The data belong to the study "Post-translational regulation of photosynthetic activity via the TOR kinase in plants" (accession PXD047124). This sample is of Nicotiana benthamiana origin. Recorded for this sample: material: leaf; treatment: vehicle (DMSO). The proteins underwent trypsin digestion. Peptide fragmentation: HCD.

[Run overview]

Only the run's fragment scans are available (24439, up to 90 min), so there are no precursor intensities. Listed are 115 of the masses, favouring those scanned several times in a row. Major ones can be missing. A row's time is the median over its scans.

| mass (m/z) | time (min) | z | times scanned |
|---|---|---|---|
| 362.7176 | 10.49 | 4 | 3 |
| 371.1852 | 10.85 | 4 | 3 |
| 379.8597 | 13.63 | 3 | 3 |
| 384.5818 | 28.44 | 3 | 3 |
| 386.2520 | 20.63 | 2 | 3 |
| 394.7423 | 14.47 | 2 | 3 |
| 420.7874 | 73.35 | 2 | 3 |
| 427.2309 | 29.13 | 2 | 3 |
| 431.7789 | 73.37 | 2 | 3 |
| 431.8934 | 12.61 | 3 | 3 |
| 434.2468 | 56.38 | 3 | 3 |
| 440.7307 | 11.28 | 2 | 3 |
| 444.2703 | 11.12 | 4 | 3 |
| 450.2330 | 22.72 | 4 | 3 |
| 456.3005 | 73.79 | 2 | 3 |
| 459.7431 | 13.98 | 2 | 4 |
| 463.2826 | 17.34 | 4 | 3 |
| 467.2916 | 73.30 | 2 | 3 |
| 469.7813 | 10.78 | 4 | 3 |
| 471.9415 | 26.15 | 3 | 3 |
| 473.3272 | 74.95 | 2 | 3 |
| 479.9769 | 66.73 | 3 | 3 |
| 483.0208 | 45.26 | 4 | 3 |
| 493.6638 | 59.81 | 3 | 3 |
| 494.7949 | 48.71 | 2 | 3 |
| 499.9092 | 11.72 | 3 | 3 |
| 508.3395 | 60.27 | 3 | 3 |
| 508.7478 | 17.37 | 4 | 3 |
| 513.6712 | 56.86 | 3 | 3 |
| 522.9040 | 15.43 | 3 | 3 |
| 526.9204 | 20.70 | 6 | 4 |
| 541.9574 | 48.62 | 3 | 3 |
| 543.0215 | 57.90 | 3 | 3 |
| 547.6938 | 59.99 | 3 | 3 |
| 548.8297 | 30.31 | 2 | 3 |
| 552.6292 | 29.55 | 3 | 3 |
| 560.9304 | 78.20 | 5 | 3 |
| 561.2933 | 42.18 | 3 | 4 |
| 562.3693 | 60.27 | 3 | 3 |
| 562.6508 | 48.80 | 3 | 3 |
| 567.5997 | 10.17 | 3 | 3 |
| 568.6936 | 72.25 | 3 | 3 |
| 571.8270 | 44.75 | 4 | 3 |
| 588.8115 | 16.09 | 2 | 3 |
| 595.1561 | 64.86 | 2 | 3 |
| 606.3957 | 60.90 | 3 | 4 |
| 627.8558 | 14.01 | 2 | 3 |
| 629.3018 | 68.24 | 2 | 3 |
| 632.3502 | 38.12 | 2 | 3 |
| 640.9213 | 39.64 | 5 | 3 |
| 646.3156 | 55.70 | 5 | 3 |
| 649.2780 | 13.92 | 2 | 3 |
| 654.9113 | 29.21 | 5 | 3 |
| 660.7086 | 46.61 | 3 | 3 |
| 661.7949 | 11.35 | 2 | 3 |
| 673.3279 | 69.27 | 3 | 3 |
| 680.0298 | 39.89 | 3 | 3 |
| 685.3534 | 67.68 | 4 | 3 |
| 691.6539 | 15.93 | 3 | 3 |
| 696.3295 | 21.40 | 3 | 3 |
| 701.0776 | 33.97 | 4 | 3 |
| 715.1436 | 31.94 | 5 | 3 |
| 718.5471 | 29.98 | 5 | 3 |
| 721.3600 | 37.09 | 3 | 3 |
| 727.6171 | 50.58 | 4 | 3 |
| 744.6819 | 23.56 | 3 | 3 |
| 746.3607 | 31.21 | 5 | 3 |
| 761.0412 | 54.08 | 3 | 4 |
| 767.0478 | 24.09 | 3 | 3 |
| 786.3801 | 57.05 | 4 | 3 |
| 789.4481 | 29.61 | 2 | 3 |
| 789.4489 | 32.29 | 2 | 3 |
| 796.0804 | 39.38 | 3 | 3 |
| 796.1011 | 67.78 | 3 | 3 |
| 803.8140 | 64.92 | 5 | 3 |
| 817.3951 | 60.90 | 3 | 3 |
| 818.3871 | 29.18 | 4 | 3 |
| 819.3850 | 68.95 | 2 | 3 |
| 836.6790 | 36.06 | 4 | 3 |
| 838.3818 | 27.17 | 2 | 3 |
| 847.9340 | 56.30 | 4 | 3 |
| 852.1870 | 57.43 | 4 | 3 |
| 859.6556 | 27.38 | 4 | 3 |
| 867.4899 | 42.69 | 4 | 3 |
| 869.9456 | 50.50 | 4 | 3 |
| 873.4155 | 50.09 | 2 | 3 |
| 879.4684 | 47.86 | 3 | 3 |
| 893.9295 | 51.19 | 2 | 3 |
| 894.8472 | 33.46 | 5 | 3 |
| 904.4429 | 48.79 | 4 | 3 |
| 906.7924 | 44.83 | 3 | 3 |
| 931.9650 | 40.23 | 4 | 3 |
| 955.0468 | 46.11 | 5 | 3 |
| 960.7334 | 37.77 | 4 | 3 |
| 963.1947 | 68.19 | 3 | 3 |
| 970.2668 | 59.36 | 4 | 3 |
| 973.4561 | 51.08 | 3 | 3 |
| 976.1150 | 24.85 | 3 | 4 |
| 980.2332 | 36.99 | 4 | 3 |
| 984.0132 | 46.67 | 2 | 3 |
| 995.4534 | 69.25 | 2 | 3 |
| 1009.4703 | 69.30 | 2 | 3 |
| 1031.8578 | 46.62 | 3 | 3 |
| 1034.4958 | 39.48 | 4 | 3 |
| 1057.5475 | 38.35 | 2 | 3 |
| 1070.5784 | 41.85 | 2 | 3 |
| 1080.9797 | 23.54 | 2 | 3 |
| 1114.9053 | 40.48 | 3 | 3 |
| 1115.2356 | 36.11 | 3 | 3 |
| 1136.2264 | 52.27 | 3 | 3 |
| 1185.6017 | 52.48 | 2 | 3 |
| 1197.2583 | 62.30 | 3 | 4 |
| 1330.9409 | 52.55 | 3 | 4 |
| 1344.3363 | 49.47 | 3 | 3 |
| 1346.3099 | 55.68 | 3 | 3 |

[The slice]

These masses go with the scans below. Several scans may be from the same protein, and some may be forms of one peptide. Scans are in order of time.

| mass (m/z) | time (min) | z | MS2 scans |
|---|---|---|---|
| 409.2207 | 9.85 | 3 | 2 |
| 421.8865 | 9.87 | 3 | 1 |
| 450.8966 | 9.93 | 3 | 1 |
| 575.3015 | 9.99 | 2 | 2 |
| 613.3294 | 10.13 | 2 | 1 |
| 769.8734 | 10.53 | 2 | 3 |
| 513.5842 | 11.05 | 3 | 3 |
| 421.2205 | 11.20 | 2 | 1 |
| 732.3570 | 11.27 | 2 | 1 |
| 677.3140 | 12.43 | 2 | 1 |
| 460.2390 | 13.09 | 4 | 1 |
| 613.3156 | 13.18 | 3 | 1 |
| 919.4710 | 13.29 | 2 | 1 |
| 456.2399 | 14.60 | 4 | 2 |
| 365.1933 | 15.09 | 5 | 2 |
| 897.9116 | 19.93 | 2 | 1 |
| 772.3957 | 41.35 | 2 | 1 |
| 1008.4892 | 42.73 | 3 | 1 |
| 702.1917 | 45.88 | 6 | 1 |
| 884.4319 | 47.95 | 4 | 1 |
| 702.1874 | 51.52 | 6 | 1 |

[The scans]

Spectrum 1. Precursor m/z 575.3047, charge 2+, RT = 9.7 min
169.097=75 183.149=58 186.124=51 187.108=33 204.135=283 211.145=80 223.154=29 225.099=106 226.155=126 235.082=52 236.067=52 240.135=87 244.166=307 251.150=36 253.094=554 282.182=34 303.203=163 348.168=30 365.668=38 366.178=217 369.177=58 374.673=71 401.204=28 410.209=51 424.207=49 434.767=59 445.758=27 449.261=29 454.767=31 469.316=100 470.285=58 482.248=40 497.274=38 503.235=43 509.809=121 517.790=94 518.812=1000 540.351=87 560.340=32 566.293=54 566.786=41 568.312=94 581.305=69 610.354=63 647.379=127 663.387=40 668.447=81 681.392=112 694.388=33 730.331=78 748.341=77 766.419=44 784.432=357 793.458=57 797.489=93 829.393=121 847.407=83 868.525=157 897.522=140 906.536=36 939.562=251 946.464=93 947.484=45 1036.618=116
What each peak is:
  186.124 y2-H2O
  187.108 y2-NH3
  204.135 y2
  223.154 int. HI-CO
  225.099 a2
  235.082 b2-H2O
  251.150 int. HI
  253.094 b2
  303.203 y3
  348.168 b3-H2O
  365.668 b7-H2O^2+
  366.178 b3
  374.673 b7^2+
  424.207 b8^2+
  449.261 y9^2+
  503.235 b4
  517.790 y10^2+
  560.340 y6
  647.379 y7
  730.331 b7-H2O
  748.341 b7
  766.419 y8-H2O
  784.432 y8
  829.393 b8-H2O
  847.407 b8
  897.522 y9
First choice: DHIHSGTVVGK [confident]
From: Ribulose bisphosphate carboxylase large chain (rbcL, Q3C1J4, Nicotiana sylvestris)

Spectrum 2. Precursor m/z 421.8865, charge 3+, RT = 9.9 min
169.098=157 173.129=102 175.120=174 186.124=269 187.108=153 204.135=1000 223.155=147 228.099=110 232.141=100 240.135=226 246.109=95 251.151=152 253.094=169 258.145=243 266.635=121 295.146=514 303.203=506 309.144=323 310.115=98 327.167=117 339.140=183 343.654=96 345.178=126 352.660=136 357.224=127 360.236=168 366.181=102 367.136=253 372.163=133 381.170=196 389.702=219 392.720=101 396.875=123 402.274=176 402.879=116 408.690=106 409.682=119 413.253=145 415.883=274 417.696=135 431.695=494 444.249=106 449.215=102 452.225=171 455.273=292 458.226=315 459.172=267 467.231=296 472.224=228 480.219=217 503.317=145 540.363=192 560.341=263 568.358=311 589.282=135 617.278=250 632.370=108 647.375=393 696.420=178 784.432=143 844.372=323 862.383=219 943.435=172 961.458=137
Compared with scan 1, the neutral mass is about 114.04 Da heavier. Recurring here: that scan's y2, y3, y6, y7 and y8. Moved by the same mass, divided by the ion's charge: scan 1's b2 to 367.136 (b4 here), b3 to 480.219 (b5 here), b4 to 617.278 (b6 here), b7 to 862.383 (b9 here), b7^2+ to 431.695 (b9^2+ here).
What each peak is:
  186.124 y2-H2O
  187.108 y2-NH3
  204.135 y2
  223.155 int. HI-CO
  228.099 int. SGT-H2O
  240.135 int. GTV-H2O
  246.109 int. SGT
  251.151 int. HI
  253.094 int. DH
  258.145 int. GTV
  303.203 y3
  309.144 b6^2+
  310.115 int. GDH
  339.140 a4
  343.654 b7-H2O^2+
  345.178 int. SGTV
  352.660 b7^2+
  366.181 int. DHI
  367.136 b4
  372.163 b8-H2O^2+
  381.170 b8^2+
  392.720 y8^2+
  402.274 y4
  402.879 y12^3+
  415.883 precursor-H2O^3+
  431.695 b9^2+
  452.225 a5
  472.224 b10-H2O^2+
  480.219 b5
  503.317 y5
  560.341 y6
  589.282 a6
  617.278 b6
  647.375 y7
  784.432 y8
  844.372 b9-H2O
  862.383 b9
  943.435 b10-H2O
  961.458 b10
First choice: GGDHIHSGTVVGK [confident]
From: Ribulose bisphosphate carboxylase large chain (rbcL, Q3C1J4, Nicotiana sylvestris)

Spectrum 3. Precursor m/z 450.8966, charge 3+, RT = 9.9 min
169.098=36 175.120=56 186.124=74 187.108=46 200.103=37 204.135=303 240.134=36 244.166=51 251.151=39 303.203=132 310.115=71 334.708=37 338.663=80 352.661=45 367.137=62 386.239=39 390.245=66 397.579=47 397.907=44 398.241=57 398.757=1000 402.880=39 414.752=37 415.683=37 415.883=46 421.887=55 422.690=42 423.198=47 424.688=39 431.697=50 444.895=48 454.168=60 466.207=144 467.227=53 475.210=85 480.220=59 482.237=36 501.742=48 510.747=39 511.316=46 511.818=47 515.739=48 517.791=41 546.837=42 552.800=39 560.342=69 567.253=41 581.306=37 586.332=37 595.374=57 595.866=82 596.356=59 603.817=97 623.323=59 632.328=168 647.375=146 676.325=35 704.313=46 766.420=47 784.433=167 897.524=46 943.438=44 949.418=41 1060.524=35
Relative to scan 2, this peptide measures about 87.03 Da heavier. Recurring here: scan 2's y2, y3, y6, y7, y8 and y12^3+. Shifted by that mass, divided by the ion's charge: scan 2's b4 to 454.168 (b5 here), b5 to 567.253 (b6 here), b6 to 704.313 (b7 here), b6^2+ to 352.661 (b7^2+ here), b8^2+ to 424.688 (b9^2+ here).
What each peak is:
  186.124 y2-H2O
  187.108 y2-NH3
  204.135 y2
  303.203 y3
  310.115 int. GDH
  352.661 b7^2+
  367.137 int. GGDH
  402.880 y12^3+
  415.683 b9-H2O^2+
  421.887 y13^3+
  423.198 int. GDHI
  424.688 b9^2+
  444.895 precursor-H2O^3+
  454.168 b5
  466.207 b10-H2O^2+
  475.210 b10^2+
  515.739 b11-H2O^2+
  517.791 y10^2+
  560.342 y6
  567.253 b6
  603.817 y12^2+
  623.323 y13-H2O^2+
  632.328 y13^2+
  647.375 y7
  704.313 b7
  766.420 y8-H2O
  784.433 y8
  897.524 y9
  949.418 b10
First choice: SGGDHIHSGTVVGK [confident]
From: Ribulose bisphosphate carboxylase large chain (rbcL, Q3C1J4, Nicotiana sylvestris)

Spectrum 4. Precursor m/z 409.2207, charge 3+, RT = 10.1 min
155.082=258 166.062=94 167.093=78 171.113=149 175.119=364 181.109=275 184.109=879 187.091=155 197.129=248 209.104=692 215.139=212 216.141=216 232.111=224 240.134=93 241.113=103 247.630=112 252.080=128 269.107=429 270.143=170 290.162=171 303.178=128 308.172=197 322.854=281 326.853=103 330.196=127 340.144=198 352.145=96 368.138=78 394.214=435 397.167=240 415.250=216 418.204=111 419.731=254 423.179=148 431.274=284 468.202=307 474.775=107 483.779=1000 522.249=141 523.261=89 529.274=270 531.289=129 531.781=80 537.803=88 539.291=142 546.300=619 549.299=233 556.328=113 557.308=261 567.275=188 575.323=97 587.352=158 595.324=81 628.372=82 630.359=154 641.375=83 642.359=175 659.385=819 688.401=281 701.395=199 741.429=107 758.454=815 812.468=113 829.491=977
What each peak is:
  171.113 int. AV
  181.109 int. HA-CO
  209.104 int. HA
  216.141 y3^2+
  232.111 a2
  241.113 int. MH-CO
  269.107 int. MH
  308.172 int. HAV
  322.854 y8^3+
  330.196 y5^2+
  340.144 int. MHA
  397.167 b3
  415.250 y7^2+
  431.274 y3
  468.202 b4
  474.775 y8-H2O^2+
  483.779 y8^2+
  529.274 y4-NH3
  546.300 y4
  549.299 y9^2+
  567.275 b5
  641.375 y5-H2O
  642.359 y5-NH3
  659.385 y5
  741.429 y6-NH3
  758.454 y6
  812.468 y7-NH3
  829.491 y7
First choice: [Carbamidomethyl]-AMHAVIDRQK [probable]
From: Ribulose bisphosphate carboxylase large chain (rbcL, Q3C1J4, Nicotiana sylvestris)

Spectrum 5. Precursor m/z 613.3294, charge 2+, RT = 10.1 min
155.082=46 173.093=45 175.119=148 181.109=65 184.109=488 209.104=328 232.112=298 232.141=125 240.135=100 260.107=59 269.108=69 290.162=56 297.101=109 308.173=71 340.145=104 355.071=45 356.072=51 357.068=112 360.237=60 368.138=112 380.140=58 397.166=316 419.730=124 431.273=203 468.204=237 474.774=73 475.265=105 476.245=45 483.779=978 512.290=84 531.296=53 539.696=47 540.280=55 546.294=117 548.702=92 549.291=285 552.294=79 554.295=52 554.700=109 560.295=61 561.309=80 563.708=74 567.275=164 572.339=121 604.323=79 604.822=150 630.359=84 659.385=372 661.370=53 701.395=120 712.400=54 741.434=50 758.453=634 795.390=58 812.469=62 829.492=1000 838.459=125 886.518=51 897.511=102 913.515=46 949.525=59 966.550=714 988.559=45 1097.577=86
Same neutral mass as scan 4, in a different charge state and at about the same time. Shared peaks include that scan's b4, b5, y3, y4, y5, y6, y7 and y8^2+.
What each peak is:
  181.109 int. HA-CO
  209.104 int. HA
  232.112 a2
  260.107 b2
  269.108 int. MH
  308.173 int. HAV
  340.145 int. MHA
  397.166 b3
  431.273 y3
  468.204 b4
  474.774 y8-H2O^2+
  475.265 y8-NH3^2+
  476.245 b8^2+
  483.779 y8^2+
  540.280 b9^2+
  546.294 y4
  567.275 b5
  604.323 precursor-H2O^2+
  604.822 precursor-NH3^2+
  659.385 y5
  741.434 y6-NH3
  758.453 y6
  795.390 b7
  812.469 y7-NH3
  829.492 y7
  949.525 y8-NH3
  966.550 y8
  1097.577 y9
First choice: [Carbamidomethyl]-AMHAVIDRQK [probable]
From: Ribulose bisphosphate carboxylase large chain (rbcL, Q3C1J4, Nicotiana sylvestris)

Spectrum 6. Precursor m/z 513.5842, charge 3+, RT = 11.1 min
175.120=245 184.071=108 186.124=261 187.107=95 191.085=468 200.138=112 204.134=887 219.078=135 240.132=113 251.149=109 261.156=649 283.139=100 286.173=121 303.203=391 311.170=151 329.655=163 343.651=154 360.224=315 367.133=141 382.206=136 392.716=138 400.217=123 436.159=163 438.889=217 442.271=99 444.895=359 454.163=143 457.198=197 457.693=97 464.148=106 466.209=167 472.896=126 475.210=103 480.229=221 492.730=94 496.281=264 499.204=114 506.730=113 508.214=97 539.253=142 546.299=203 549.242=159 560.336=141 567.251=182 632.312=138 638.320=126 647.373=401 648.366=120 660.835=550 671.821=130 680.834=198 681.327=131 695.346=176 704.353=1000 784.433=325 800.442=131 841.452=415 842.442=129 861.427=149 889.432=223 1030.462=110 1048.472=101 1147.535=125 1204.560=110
What each peak is:
  186.124 y2-H2O
  187.107 y2-NH3
  191.085 a2
  204.134 y2
  219.078 b2
  286.173 y3-NH3
  303.203 y3
  367.133 int. GGDH
  546.299 y10^2+
  560.336 y6
  647.373 y7
  660.835 y13^2+
  695.346 y14-H2O^2+
  704.353 y14^2+
  841.452 y8
First choice: MSGGDHIH[Carbamidomethyl]SGTVVGK [possible] / MSGGDH[Carbamidomethyl]IHSGTVVGK [unlikely]
These differ only in where the modification sits.
From: Ribulose bisphosphate carboxylase large chain (rbcL, Q3C1J4, Nicotiana sylvestris), if the peptide is right

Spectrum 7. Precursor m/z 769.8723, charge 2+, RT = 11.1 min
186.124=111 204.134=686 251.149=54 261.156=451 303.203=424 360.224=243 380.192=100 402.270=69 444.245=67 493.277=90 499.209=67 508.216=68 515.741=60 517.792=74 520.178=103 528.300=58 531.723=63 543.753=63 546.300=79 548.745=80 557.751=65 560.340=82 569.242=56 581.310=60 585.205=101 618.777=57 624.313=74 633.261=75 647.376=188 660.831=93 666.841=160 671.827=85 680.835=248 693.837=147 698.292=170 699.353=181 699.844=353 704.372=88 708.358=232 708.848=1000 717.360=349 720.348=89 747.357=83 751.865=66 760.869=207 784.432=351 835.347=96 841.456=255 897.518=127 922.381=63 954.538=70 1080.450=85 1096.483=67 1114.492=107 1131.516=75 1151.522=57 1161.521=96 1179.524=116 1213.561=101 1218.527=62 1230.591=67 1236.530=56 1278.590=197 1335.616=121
What each peak is:
  186.124 y1-H2O
  204.134 y1
  261.156 y2
  360.224 y3
  531.723 b11-H2O^2+
  546.300 y10^2+
  560.340 y5
  585.205 b6
  660.831 y13^2+
  698.292 b7
  760.869 precursor-H2O^2+
  835.347 b8
  841.456 y8
  922.381 b9
  954.538 y9
  1080.450 b11
  1151.522 a12
  1161.521 b12-H2O
  1179.524 b12
  1278.590 b13
  1335.616 b14
First choice: MSGGDHIHSGTVVGK[Carbamidomethyl] [possible] / MSGGDHIH[Carbamidomethyl]SGTVVGK [unlikely]
These differ only in where the modification sits.
From: Ribulose bisphosphate carboxylase large chain (rbcL, Q3C1J4, Nicotiana sylvestris), if the peptide is right

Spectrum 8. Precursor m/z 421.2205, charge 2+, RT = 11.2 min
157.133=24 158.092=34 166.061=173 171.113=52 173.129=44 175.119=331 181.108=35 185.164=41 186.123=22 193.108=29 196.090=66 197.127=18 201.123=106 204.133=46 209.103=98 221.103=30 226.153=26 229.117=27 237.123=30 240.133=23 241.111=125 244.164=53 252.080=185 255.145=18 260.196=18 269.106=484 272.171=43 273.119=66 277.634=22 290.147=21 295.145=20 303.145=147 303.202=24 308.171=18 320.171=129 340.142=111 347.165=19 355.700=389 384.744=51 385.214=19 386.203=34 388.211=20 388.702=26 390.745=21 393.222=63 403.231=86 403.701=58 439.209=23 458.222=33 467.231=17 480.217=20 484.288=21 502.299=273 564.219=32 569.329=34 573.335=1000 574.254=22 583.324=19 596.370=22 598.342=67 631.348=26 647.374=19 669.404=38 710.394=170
What each peak is:
  158.092 y1-NH3
  171.113 int. AV
  175.119 y1
  181.108 int. HA-CO
  201.123 int. ID-CO
  209.103 int. HA
  229.117 int. ID
  241.111 a2
  269.106 b2
  273.119 y2-NH3
  290.147 y2
  308.171 int. HAV
  340.142 b3
  355.700 y6^2+
  385.214 y3-H2O
  386.203 y3-NH3
  403.231 y3
  439.209 b4
  484.288 y4-H2O
  502.299 y4
  573.335 y5
  710.394 y6
First choice: MHAVIDR [confident]
From: Ribulose bisphosphate carboxylase large chain (rbcL, Q3C1J4, Nicotiana sylvestris)

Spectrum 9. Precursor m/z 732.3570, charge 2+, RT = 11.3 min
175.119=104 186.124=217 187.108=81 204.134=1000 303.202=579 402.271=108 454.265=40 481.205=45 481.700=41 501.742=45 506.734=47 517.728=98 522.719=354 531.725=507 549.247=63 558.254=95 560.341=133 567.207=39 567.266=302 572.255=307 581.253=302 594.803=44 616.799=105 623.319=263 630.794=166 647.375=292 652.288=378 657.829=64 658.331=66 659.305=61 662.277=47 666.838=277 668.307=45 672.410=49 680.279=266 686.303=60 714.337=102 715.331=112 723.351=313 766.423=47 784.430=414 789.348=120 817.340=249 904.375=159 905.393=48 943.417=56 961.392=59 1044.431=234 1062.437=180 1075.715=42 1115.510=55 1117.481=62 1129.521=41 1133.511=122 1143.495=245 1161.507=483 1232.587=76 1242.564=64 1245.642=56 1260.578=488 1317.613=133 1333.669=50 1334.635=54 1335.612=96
Compared with scan 3, the neutral mass is about 113.03 Da heavier. Shared peaks include that scan's y2, y3, y6, y7 and y8. Moved by the same mass, divided by the ion's charge: that scan's b6 to 680.279 (b7 here), b7 to 817.340 (b8 here), b9^2+ to 481.205 (b10^2+ here), b10 to 1062.437 (b11 here), b10^2+ to 531.725 (b11^2+ here).
What each peak is:
  186.124 y2-H2O
  187.108 y2-NH3
  204.134 y2
  303.202 y3
  402.271 y4
  481.205 b10^2+
  522.719 b11-H2O^2+
  531.725 b11^2+
  560.341 y6
  572.255 b12-H2O^2+
  581.253 b12^2+
  594.803 y12^2+
  623.319 y13^2+
  630.794 b13^2+
  647.375 y7
  652.288 a7
  657.829 y14-H2O^2+
  658.331 y14-NH3^2+
  659.305 b14^2+
  662.277 b7-H2O
  666.838 y14^2+
  680.279 b7
  723.351 precursor-H2O^2+
  766.423 y8-H2O
  784.430 y8
  789.348 a8
  817.340 b8
  904.375 b9
  961.392 b10
  1044.431 b11-H2O
  1062.437 b11
  1133.511 a12
  1143.495 b12-H2O
  1161.507 b12
  1232.587 a13
  1242.564 b13-H2O
  1245.642 y13
  1260.578 b13
  1317.613 b14
First choice: MSGGD[Dehydrated]HIHSGTVVGK [probable]
From: Ribulose bisphosphate carboxylase large chain (rbcL, Q3C1J4, Nicotiana sylvestris)

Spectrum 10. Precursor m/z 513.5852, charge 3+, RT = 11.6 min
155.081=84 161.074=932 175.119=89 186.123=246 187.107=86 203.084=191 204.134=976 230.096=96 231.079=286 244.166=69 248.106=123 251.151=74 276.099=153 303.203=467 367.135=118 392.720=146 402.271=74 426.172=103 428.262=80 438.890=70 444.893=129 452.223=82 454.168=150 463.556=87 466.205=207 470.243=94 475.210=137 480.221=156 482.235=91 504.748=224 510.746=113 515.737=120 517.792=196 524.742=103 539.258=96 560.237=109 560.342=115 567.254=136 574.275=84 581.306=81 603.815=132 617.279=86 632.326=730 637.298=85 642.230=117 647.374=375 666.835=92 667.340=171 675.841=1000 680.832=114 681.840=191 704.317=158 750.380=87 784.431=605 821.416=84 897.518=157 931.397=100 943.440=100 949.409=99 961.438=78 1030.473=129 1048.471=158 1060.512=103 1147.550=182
Against scan 9, the neutral mass is about 75.03 Da heavier. Shared peaks include that scan's y2, y3, y4, y6, y7 and y8. Moved by the same mass, divided by the ion's charge: scan 9's y12^2+ to 632.326 (y13^2+ here).
What each peak is:
  161.074 a1
  186.123 y2-H2O
  187.107 y2-NH3
  204.134 y2
  248.106 a2
  251.151 int. HI
  276.099 b2
  303.203 y3
  367.135 int. GGDH
  392.720 y8^2+
  402.271 y4
  517.792 y10^2+
  560.237 b11-H2O^2+
  560.342 y6
  603.815 y12^2+
  632.326 y13^2+
  642.230 b6
  647.374 y7
  666.835 y14-H2O^2+
  675.841 y14^2+
  784.431 y8
  897.518 y9
First choice: [Carbamidomethyl]-MSGGDHIHSGTVVGK [probable]
From: Ribulose bisphosphate carboxylase large chain (rbcL, Q3C1J4, Nicotiana sylvestris)

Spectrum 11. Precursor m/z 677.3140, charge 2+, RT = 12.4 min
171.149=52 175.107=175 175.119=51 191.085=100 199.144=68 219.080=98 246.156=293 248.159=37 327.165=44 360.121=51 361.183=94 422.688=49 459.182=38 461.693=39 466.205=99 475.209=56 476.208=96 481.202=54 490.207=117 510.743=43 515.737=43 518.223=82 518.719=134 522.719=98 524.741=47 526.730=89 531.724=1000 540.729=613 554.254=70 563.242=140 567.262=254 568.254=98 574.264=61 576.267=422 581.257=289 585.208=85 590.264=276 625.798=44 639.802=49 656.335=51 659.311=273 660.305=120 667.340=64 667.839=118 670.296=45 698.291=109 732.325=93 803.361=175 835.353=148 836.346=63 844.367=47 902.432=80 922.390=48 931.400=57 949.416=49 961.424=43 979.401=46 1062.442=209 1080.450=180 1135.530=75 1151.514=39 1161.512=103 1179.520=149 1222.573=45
What each peak is:
  171.149 int. VV-CO
  175.107 y2
  191.085 a2
  199.144 int. VV
  219.080 b2
  461.693 b9^2+
  481.202 b10-H2O^2+
  490.207 b10^2+
  531.724 b11-H2O^2+
  540.729 b11^2+
  581.257 b12-H2O^2+
  585.208 b6
  590.264 b12^2+
  639.802 b13^2+
  656.335 y7
  670.296 a7
  698.291 b7
  835.353 b8
  922.390 b9
  979.401 b10
  1062.442 b11-H2O
  1080.450 b11
  1161.512 b12-H2O
  1179.520 b12
  1222.573 y13
First choice: MSGGDHIHSGTVVG [confident]
From: Ribulose bisphosphate carboxylase large chain (rbcL, Q3C1J4, Nicotiana sylvestris)

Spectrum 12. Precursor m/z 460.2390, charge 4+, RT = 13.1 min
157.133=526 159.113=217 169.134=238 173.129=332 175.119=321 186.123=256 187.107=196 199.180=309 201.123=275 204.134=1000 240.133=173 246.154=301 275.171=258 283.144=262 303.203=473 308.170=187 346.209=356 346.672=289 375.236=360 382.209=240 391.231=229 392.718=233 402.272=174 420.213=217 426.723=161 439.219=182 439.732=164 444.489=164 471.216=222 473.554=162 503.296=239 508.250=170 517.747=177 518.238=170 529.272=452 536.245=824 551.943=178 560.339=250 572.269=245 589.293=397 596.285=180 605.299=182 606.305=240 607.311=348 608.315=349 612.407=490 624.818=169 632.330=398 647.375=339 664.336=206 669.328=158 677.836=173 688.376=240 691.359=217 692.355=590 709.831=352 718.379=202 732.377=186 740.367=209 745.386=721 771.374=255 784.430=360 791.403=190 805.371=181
Compared with scan 10, the neutral mass is about 299.19 Da heavier. Recurring here: that scan's y2, y3, y4, y6, y7, y8 and y8^2+.
What each peak is:
  157.133 a2
  186.123 y2-H2O
  187.107 y2-NH3
  204.134 y2
  303.203 y3
  392.718 y8^2+
  402.272 y4
  471.216 b9^2+
  551.943 y16^3+
  560.339 y6
  596.285 b11^2+
  647.375 y7
  709.831 b14-H2O^2+
  740.367 b8-CH4SO
  784.430 y8
First choice: ALRM[Oxidation]SGGDHIHSGTVVGK [confident]
From: Ribulose bisphosphate carboxylase large chain (rbcL, Q3C1J4, Nicotiana sylvestris)

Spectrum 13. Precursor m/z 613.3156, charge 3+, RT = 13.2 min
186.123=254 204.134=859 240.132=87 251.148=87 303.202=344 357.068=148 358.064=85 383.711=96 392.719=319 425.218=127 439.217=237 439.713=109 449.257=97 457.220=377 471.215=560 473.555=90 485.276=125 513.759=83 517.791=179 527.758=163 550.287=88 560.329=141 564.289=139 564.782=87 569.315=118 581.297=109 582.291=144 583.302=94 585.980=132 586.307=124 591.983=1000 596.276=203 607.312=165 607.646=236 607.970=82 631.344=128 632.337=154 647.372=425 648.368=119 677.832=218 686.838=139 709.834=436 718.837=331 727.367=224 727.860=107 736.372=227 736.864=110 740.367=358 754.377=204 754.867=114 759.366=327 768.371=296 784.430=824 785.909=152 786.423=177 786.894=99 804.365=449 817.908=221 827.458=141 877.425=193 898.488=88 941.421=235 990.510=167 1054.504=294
Same neutral mass as scan 12, at another charge and at about the same time. The peaks in common include scan 12's b9^2+, y2, y3, y7, y8 and y8^2+.
What each peak is:
  186.123 y2-H2O
  204.134 y2
  251.148 int. HI
  303.202 y3
  383.711 y8-H2O^2+
  392.719 y8^2+
  449.257 y9^2+
  471.215 b9^2+
  517.791 y10^2+
  527.758 b10^2+
  591.983 precursor-CH4SO^3+
  607.312 precursor-H2O^3+
  607.646 precursor-H2O^3+ isotope
  647.372 y7
  709.834 b14-H2O^2+
  718.837 b14^2+
  740.367 b8-CH4SO
  759.366 b15-H2O^2+
  768.371 b15^2+
  784.430 y8
  804.365 b8
  817.908 b16^2+
  877.425 b9-CH4SO
  941.421 b9
  990.510 b10-CH4SO
  1054.504 b10
First choice: ALRM[Oxidation]SGGDHIHSGTVVGK [confident]
From: Ribulose bisphosphate carboxylase large chain (rbcL, Q3C1J4, Nicotiana sylvestris)

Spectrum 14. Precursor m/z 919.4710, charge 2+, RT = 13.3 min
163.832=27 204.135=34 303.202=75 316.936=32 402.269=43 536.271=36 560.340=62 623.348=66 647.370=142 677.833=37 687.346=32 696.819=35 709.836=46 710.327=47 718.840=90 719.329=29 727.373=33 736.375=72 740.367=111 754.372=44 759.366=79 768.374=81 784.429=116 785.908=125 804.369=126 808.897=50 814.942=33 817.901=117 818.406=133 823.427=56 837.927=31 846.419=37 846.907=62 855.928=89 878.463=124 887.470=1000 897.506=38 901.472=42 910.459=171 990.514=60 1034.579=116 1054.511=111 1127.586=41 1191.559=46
Same neutral mass as scan 12, at another charge and at about the same time. The peaks in common include that scan's y2, y3, y4, y6, y7 and y8.
What each peak is:
  204.135 y2
  303.202 y3
  402.269 y4
  560.340 y6
  647.370 y7
  709.836 b14-H2O^2+
  710.327 b14-NH3^2+
  718.840 b14^2+
  740.367 b8-CH4SO
  759.366 b15-H2O^2+
  768.374 b15^2+
  784.429 y8
  804.369 b8
  808.897 b16-H2O^2+
  817.901 b16^2+
  818.406 y16-H2O^2+
  846.419 b17^2+
  887.470 precursor-CH4SO^2+
  897.506 y9
  910.459 precursor-H2O^2+
  990.514 b10-CH4SO
  1034.579 y10
  1054.511 b10
  1191.559 b11
First choice: ALRM[Oxidation]SGGDHIHSGTVVGK [confident]
From: Ribulose bisphosphate carboxylase large chain (rbcL, Q3C1J4, Nicotiana sylvestris)

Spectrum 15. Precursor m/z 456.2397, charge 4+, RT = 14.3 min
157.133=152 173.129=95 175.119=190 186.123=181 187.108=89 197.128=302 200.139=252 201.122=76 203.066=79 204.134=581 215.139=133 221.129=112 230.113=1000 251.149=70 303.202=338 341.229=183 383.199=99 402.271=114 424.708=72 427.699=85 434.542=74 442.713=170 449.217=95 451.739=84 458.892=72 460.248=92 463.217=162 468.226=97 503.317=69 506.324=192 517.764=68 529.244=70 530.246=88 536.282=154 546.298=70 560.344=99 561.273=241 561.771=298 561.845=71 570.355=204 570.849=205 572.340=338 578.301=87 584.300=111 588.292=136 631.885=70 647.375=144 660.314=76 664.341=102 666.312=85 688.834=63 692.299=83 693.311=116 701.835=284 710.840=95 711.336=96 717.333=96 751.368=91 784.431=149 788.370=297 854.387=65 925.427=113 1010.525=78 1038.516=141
Compared with scan 13, the neutral mass is about 16.00 Da lighter. Recurring here: scan 13's y2, y3, y7 and y8. Moved by the same mass, divided by the ion's charge: scan 13's b8 to 788.370, b9 to 925.427, b9^2+ to 463.217, b10 to 1038.516, b14^2+ to 710.840.
What each peak is:
  157.133 a2
  186.123 y2-H2O
  187.108 y2-NH3
  204.134 y2
  303.202 y3
  341.229 b3
  402.271 y4
  451.739 precursor-H2O^4+
  463.217 b9^2+
  503.317 y5
  560.344 y6
  584.300 y17^3+
  588.292 b11^2+
  647.375 y7
  660.314 b13^2+
  701.835 b14-H2O^2+
  710.840 b14^2+
  711.336 b14^2+ isotope
  751.368 b15-H2O^2+
  784.431 y8
  788.370 b8
  925.427 b9
  1010.525 a10
  1038.516 b10
First choice: ALRMSGGDHIHSGTVVGK [confident]
From: Ribulose bisphosphate carboxylase large chain (rbcL, Q3C1J4, Nicotiana sylvestris)

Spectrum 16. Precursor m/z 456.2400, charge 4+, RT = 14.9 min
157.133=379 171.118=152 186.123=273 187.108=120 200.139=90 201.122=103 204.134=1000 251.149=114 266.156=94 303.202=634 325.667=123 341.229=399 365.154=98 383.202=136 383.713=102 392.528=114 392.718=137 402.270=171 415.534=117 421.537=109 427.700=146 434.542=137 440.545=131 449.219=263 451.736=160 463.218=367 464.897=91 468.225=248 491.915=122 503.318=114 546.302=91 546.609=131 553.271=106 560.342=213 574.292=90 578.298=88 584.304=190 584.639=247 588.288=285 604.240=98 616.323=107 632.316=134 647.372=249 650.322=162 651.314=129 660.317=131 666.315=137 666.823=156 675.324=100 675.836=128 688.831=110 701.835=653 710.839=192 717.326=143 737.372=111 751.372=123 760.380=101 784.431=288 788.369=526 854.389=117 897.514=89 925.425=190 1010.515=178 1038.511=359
Same precursor as scan 15. The peaks in common include scan 15's y2, y3, y4, y5, y6, y7, y8 and y17^3+.
What each peak is:
  157.133 a2
  171.118 b3^2+
  186.123 y2-H2O
  187.108 y2-NH3
  201.122 int. TV
  204.134 y2
  251.149 int. HI
  303.202 y3
  341.229 b3
  383.713 y8-H2O^2+
  392.528 b11^3+
  392.718 y8^2+
  402.270 y4
  421.537 b12^3+
  440.545 b13^3+
  451.736 precursor-H2O^4+
  463.218 b9^2+
  503.318 y5
  546.609 y16^3+
  560.342 y6
  584.304 y17^3+
  584.639 y17^3+ isotope
  588.288 b11^2+
  616.323 b6
  647.372 y7
  651.314 b13-H2O^2+
  660.317 b13^2+
  675.836 y14^2+
  701.835 b14-H2O^2+
  710.839 b14^2+
  751.372 b15-H2O^2+
  760.380 b15^2+
  784.431 y8
  788.369 b8
  897.514 y9
  925.425 b9
  1010.515 a10
  1038.511 b10
First choice: ALRMSGGDHIHSGTVVGK [confident]
From: Ribulose bisphosphate carboxylase large chain (rbcL, Q3C1J4, Nicotiana sylvestris)

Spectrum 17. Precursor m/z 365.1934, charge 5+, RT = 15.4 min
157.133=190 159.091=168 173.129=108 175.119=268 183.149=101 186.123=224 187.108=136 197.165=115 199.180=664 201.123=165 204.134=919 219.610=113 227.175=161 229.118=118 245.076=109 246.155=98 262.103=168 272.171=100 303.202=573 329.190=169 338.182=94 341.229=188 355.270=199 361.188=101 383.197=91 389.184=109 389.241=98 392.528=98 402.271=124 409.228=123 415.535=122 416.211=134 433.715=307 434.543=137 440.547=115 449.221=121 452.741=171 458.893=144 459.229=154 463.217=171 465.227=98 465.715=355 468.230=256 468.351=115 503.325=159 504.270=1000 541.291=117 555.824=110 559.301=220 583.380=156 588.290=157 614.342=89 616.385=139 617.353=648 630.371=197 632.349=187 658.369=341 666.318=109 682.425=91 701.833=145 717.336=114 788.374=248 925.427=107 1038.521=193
Same neutral mass as scan 16, at another charge and at about the same time. The peaks in common include scan 16's b9^2+, b10, b11^2+, b11^3+, b13^3+, y2, y3 and y4.
What each peak is:
  157.133 a2
  186.123 y2-H2O
  187.108 y2-NH3
  204.134 y2
  303.202 y3
  338.182 int. IHS
  341.229 b3
  392.528 b11^3+
  402.271 y4
  440.547 b13^3+
  463.217 b9^2+
  541.291 b5-H2O
  559.301 b5
  588.290 b11^2+
  701.833 b14-H2O^2+
  788.374 b8
  925.427 b9
  1038.521 b10
First choice: ALRMSGGDHIHSGTVVGK [confident]
From: Ribulose bisphosphate carboxylase large chain (rbcL, Q3C1J4, Nicotiana sylvestris)

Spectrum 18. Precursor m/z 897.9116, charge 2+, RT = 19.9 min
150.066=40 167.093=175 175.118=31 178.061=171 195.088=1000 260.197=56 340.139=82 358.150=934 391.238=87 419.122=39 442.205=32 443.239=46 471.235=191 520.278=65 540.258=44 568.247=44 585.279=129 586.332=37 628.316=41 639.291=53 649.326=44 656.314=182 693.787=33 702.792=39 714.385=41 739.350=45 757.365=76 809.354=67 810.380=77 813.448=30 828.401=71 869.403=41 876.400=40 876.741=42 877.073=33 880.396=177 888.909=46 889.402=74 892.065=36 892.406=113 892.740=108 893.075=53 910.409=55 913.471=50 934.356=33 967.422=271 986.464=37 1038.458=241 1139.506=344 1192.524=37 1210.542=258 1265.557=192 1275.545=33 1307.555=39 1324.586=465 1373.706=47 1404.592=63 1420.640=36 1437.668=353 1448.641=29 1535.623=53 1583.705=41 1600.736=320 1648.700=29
What each peak is:
  167.093 a2
  195.088 b2
  260.197 y2
  340.139 b3-H2O
  358.150 b3
  391.238 y3
  419.122 int. C[Carbamidomethyl]EE
  443.239 a4
  471.235 b4
  520.278 y4
  568.247 b5-NH3
  585.279 b5
  628.316 a6
  639.291 b6-NH3
  649.326 y5
  656.314 b6
  693.787 b13-H2O^2+
  702.792 b13^2+
  739.350 b7-H2O
  757.365 b7
  809.354 y6
  810.380 b8-H2O
  828.401 b8
  869.403 y15^2+
  888.909 precursor-H2O^2+
  889.402 precursor-NH3^2+
  910.409 y7
  967.422 y8
  986.464 b10
  1038.458 y9
  1139.506 y10
  1192.524 y11-H2O
  1210.542 y11
  1275.545 b12
  1307.555 y12-NH3
  1324.586 y12
  1404.592 b13
  1420.640 y13-NH3
  1437.668 y13
  1535.623 b14
  1583.705 y14-NH3
  1600.736 y14
  1648.700 b15
First choice: GHYLNATAGTC[Carbamidomethyl]EEMIK [confident]
From: Ribulose bisphosphate carboxylase large chain (rbcL, Q3C1J4, Nicotiana sylvestris)

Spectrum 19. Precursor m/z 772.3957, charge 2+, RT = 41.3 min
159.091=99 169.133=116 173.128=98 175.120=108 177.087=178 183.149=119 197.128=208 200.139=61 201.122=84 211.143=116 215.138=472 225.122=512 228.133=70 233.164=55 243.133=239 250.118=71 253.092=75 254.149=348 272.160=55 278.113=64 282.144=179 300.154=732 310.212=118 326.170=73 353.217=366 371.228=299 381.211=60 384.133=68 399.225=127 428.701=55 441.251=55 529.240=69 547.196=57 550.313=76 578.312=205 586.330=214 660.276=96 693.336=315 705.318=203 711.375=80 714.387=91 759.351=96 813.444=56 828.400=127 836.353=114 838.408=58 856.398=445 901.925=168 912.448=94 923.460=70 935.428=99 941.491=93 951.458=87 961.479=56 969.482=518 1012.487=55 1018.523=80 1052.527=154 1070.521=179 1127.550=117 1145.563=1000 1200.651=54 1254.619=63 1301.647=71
What each peak is:
  169.133 int. VP-CO
  177.087 y2
  183.149 int. PI-CO
  197.128 int. VP
  211.143 int. PI
  215.138 a2
  225.122 b2-H2O
  243.133 b2
  253.092 int. HD
  254.149 int. GVP
  272.160 a3
  282.144 b3-H2O
  300.154 b3
  310.212 int. VPI
  371.228 a4
  381.211 b4-H2O
  384.133 int. MHD
  399.225 b4
  441.251 int. PIVM
  529.240 int. HDYL
  547.196 int. MHDY
  578.312 int. PIVMH
  693.336 int. PIVMHD
  705.318 y6
  836.353 y7
  935.428 y8
  1127.550 y10-H2O
  1145.563 y10
  1254.619 b11
  1301.647 y12
First choice: ELGVPIVMHDYLTG [confident]
From: Ribulose bisphosphate carboxylase large chain (rbcL, Q3C1J4, Nicotiana sylvestris)

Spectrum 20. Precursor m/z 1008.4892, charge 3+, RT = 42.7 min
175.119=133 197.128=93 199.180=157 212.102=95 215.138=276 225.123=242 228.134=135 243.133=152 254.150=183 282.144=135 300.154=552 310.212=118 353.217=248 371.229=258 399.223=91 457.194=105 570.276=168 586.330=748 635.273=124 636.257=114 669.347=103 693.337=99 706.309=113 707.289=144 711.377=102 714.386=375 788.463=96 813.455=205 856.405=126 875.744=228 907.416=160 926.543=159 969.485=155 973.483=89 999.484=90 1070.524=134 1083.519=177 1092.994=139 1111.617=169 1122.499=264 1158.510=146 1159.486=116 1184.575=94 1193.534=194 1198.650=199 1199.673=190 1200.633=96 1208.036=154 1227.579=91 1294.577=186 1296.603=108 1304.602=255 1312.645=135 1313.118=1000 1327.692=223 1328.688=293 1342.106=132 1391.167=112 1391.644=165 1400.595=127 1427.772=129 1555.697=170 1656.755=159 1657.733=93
Against scan 19, this peptide measures about 1479.67 Da heavier. The peaks in common include scan 19's b2, b3 and b4. Moved by the same mass: that scan's y2 to 1656.755 (y15 here).
What each peak is:
  175.119 y1
  215.138 a2
  225.123 b2-H2O
  243.133 b2
  254.150 int. GVP
  282.144 b3-H2O
  300.154 b3
  310.212 int. VPI
  371.229 a4
  399.223 b4
  635.273 y4
  693.337 int. PIVMHD
  706.309 y5
  1092.994 y19^2+
  1122.499 y9
  1158.510 y20^2+
  1193.534 y10
  1208.036 y21^2+
  1294.577 y11
  1304.602 y23-NH3^2+
  1313.118 y23^2+
  1391.167 y25^2+
  1555.697 y14
  1656.755 y15
First choice: ELGVPIVMHDYLTGGFTAN[Deamidated]TSLAHYC[Carbamidomethyl]R [probable]
From: Ribulose bisphosphate carboxylase large chain (rbcL, Q3C1J4, Nicotiana sylvestris)

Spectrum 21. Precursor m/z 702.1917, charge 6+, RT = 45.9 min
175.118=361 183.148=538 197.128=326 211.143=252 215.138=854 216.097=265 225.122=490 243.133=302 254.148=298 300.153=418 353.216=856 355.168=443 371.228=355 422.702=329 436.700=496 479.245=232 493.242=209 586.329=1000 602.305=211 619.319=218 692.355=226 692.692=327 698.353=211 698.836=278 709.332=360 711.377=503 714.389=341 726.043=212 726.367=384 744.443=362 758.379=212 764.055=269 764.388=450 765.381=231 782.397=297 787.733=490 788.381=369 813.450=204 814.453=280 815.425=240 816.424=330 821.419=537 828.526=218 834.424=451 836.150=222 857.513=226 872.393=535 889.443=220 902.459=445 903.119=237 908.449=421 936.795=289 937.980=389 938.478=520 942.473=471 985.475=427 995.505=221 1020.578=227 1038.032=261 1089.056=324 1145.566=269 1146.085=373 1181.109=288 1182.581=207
What each peak is:
  175.118 y1
  215.138 a2
  216.097 int. TGG
  225.122 b2-H2O
  243.133 b2
  254.148 int. GVP
  300.153 b3
  692.355 b12^2+
  709.332 int. PIVM[Oxidation]HD
  726.043 y18^3+
  764.055 y19^3+
  764.388 y19^3+ isotope
  787.733 y20^3+
  821.419 y21^3+
  889.443 y23^3+
  902.459 y14^2+
  908.449 y24^3+
  937.980 y15^2+
  938.478 y15^2+ isotope
  1038.032 y17^2+
  1145.566 y19^2+
  1181.109 y20^2+
First choice: ELGVPIVM[Oxidation]HDYLTGGFTANTSLAHYC[Carbamidomethyl]RDNGLLLHIHR isolated at M+1 [likely] / ELGVPIVMH[Oxidation]DYLTGGFTANTSLAHYC[Carbamidomethyl]RDNGLLLHIHR isolated at M+1 [unlikely]
These differ only in where the modification sits.
From: Ribulose bisphosphate carboxylase large chain (rbcL, Q3C1J4, Nicotiana sylvestris)

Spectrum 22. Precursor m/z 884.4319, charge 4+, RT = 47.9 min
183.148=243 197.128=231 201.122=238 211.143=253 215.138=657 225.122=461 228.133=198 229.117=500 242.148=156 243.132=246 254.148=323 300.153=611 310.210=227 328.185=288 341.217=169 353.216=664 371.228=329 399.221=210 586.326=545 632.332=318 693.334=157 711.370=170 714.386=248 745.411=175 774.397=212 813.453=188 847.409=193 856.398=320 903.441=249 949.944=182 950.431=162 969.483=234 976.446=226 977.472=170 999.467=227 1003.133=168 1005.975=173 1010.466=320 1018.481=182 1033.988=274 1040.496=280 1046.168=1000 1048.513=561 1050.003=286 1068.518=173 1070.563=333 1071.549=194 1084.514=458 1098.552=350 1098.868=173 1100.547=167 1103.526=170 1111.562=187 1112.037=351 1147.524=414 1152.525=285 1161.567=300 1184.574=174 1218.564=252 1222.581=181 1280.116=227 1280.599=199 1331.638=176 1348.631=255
Against scan 19, this peptide measures about 1990.92 Da heavier. Recurring here: scan 19's b2, b3 and b4.
What each peak is:
  215.138 a2
  225.122 b2-H2O
  243.132 b2
  254.148 int. GVP
  300.153 b3
  310.210 int. VPI
  371.228 a4
  399.221 b4
  693.334 int. PIVMHD
  847.409 y7
  903.441 y16^2+
  1010.466 y8
  1033.988 y19^2+
  1040.496 b28^3+
  1046.168 y28^3+
  1050.003 b20-H2O^2+
  1084.514 y20^2+
  1147.524 y9
  1218.564 y10
  1222.581 y22^2+
  1280.116 y23^2+
  1331.638 y11
  1348.631 y24^2+
First choice: ELGVPIVMHDYLTGGFTANTSLAHYC[Carbamidomethyl]RDNGLL [probable]
From: Ribulose bisphosphate carboxylase large chain (rbcL, Q3C1J4, Nicotiana sylvestris)

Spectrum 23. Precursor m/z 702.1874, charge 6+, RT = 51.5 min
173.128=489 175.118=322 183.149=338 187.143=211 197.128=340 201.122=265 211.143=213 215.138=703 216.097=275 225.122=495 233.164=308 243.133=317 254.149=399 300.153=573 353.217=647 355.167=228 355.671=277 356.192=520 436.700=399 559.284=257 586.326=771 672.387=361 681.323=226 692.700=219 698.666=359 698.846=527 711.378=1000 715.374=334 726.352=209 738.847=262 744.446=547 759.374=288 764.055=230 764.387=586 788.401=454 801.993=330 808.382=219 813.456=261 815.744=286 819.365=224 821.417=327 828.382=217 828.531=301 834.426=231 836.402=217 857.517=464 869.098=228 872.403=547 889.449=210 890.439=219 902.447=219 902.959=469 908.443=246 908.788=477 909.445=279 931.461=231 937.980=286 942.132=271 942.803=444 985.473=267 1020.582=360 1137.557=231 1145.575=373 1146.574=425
What each peak is:
  175.118 y1
  215.138 a2
  216.097 int. TGG
  225.122 b2-H2O
  243.133 b2
  254.149 int. GVP
  300.153 b3
  672.387 y11^2+
  764.055 y19^3+
  764.387 y19^3+ isotope
  821.417 y21^3+
  889.449 y23^3+
  902.447 y14^2+
  908.443 y24^3+
  937.980 y15^2+
  942.132 y25^3+
  1145.575 y19^2+
First choice: ELGVPIVM[Oxidation]HDYLTGGFTANTSLAHYC[Carbamidomethyl]RDNGLLLHIHR isolated at M+1 [possible] / ELGVPIVM[Oxidation]HDYLTGGFTANTSLAHYC[Carbamidomethyl]RDN[Deamidated]GLLLHIHR [unlikely] / ELGVPIVM[Oxidation]HDYLTGGFTAN[Deamidated]TSLAHYC[Carbamidomethyl]RDNGLLLHIHR [unlikely]
The extra dalton could be deamidation or an isotope peak.
From: Ribulose bisphosphate carboxylase large chain (rbcL, Q3C1J4, Nicotiana sylvestris)

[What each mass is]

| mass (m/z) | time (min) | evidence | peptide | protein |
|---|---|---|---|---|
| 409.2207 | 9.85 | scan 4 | [Carbamidomethyl]-AMHAVIDRQK | rbcL |
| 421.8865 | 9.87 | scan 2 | GGDHIHSGTVVGK | rbcL |
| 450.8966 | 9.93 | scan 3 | SGGDHIHSGTVVGK | rbcL |
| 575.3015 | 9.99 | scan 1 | DHIHSGTVVGK | rbcL |
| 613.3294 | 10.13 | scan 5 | [Carbamidomethyl]-AMHAVIDRQK | rbcL |
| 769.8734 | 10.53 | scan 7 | MSGGDHIHSGTVVGK[Carbamidomethyl] (only a guess) | rbcL, if the peptide is right |
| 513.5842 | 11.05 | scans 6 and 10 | [Carbamidomethyl]-MSGGDHIHSGTVVGK | rbcL |
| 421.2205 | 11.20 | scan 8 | MHAVIDR | rbcL |
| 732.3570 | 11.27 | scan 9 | MSGGD[Dehydrated]HIHSGTVVGK | rbcL |
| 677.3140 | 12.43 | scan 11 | MSGGDHIHSGTVVG | rbcL |
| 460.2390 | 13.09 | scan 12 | ALRM[Oxidation]SGGDHIHSGTVVGK | rbcL |
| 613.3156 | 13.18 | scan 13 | ALRM[Oxidation]SGGDHIHSGTVVGK | rbcL |
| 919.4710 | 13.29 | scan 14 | ALRM[Oxidation]SGGDHIHSGTVVGK | rbcL |
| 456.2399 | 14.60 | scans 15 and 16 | ALRMSGGDHIHSGTVVGK | rbcL |
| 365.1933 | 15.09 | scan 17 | ALRMSGGDHIHSGTVVGK | rbcL |
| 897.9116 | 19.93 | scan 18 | GHYLNATAGTC[Carbamidomethyl]EEMIK | rbcL |
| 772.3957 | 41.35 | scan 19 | ELGVPIVMHDYLTG | rbcL |
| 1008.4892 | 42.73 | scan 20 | ELGVPIVMHDYLTGGFTAN[Deamidated]TSLAHYC[Carbamidomethyl]R | rbcL |
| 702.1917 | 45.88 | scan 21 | ELGVPIVM[Oxidation]HDYLTGGFTANTSLAHYC[Carbamidomethyl]RDNGLLLHIHR isolated at M+1 (site uncertain) | rbcL |
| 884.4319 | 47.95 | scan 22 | ELGVPIVMHDYLTGGFTANTSLAHYC[Carbamidomethyl]RDNGLL | rbcL |
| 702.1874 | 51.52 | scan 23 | ELGVPIVM[Oxidation]HDYLTGGFTANTSLAHYC[Carbamidomethyl]RDNGLLLHIHR isolated at M+1 (uncertain) | rbcL |

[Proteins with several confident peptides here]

- Scans 1, 2, 3, 4, 5, 8, 9, 10, 11, 12, 13, 14, 15, 16, 17, 18, 19, 20, 21, 22 and 23: 13 peptides of Ribulose bisphosphate carboxylase large chain (rbcL, Q3C1J4, Nicotiana sylvestris). These scans cover residues 237-252, 259-305 and 317-334 of its 477 residues. Scans 6 and 7 may belong here too.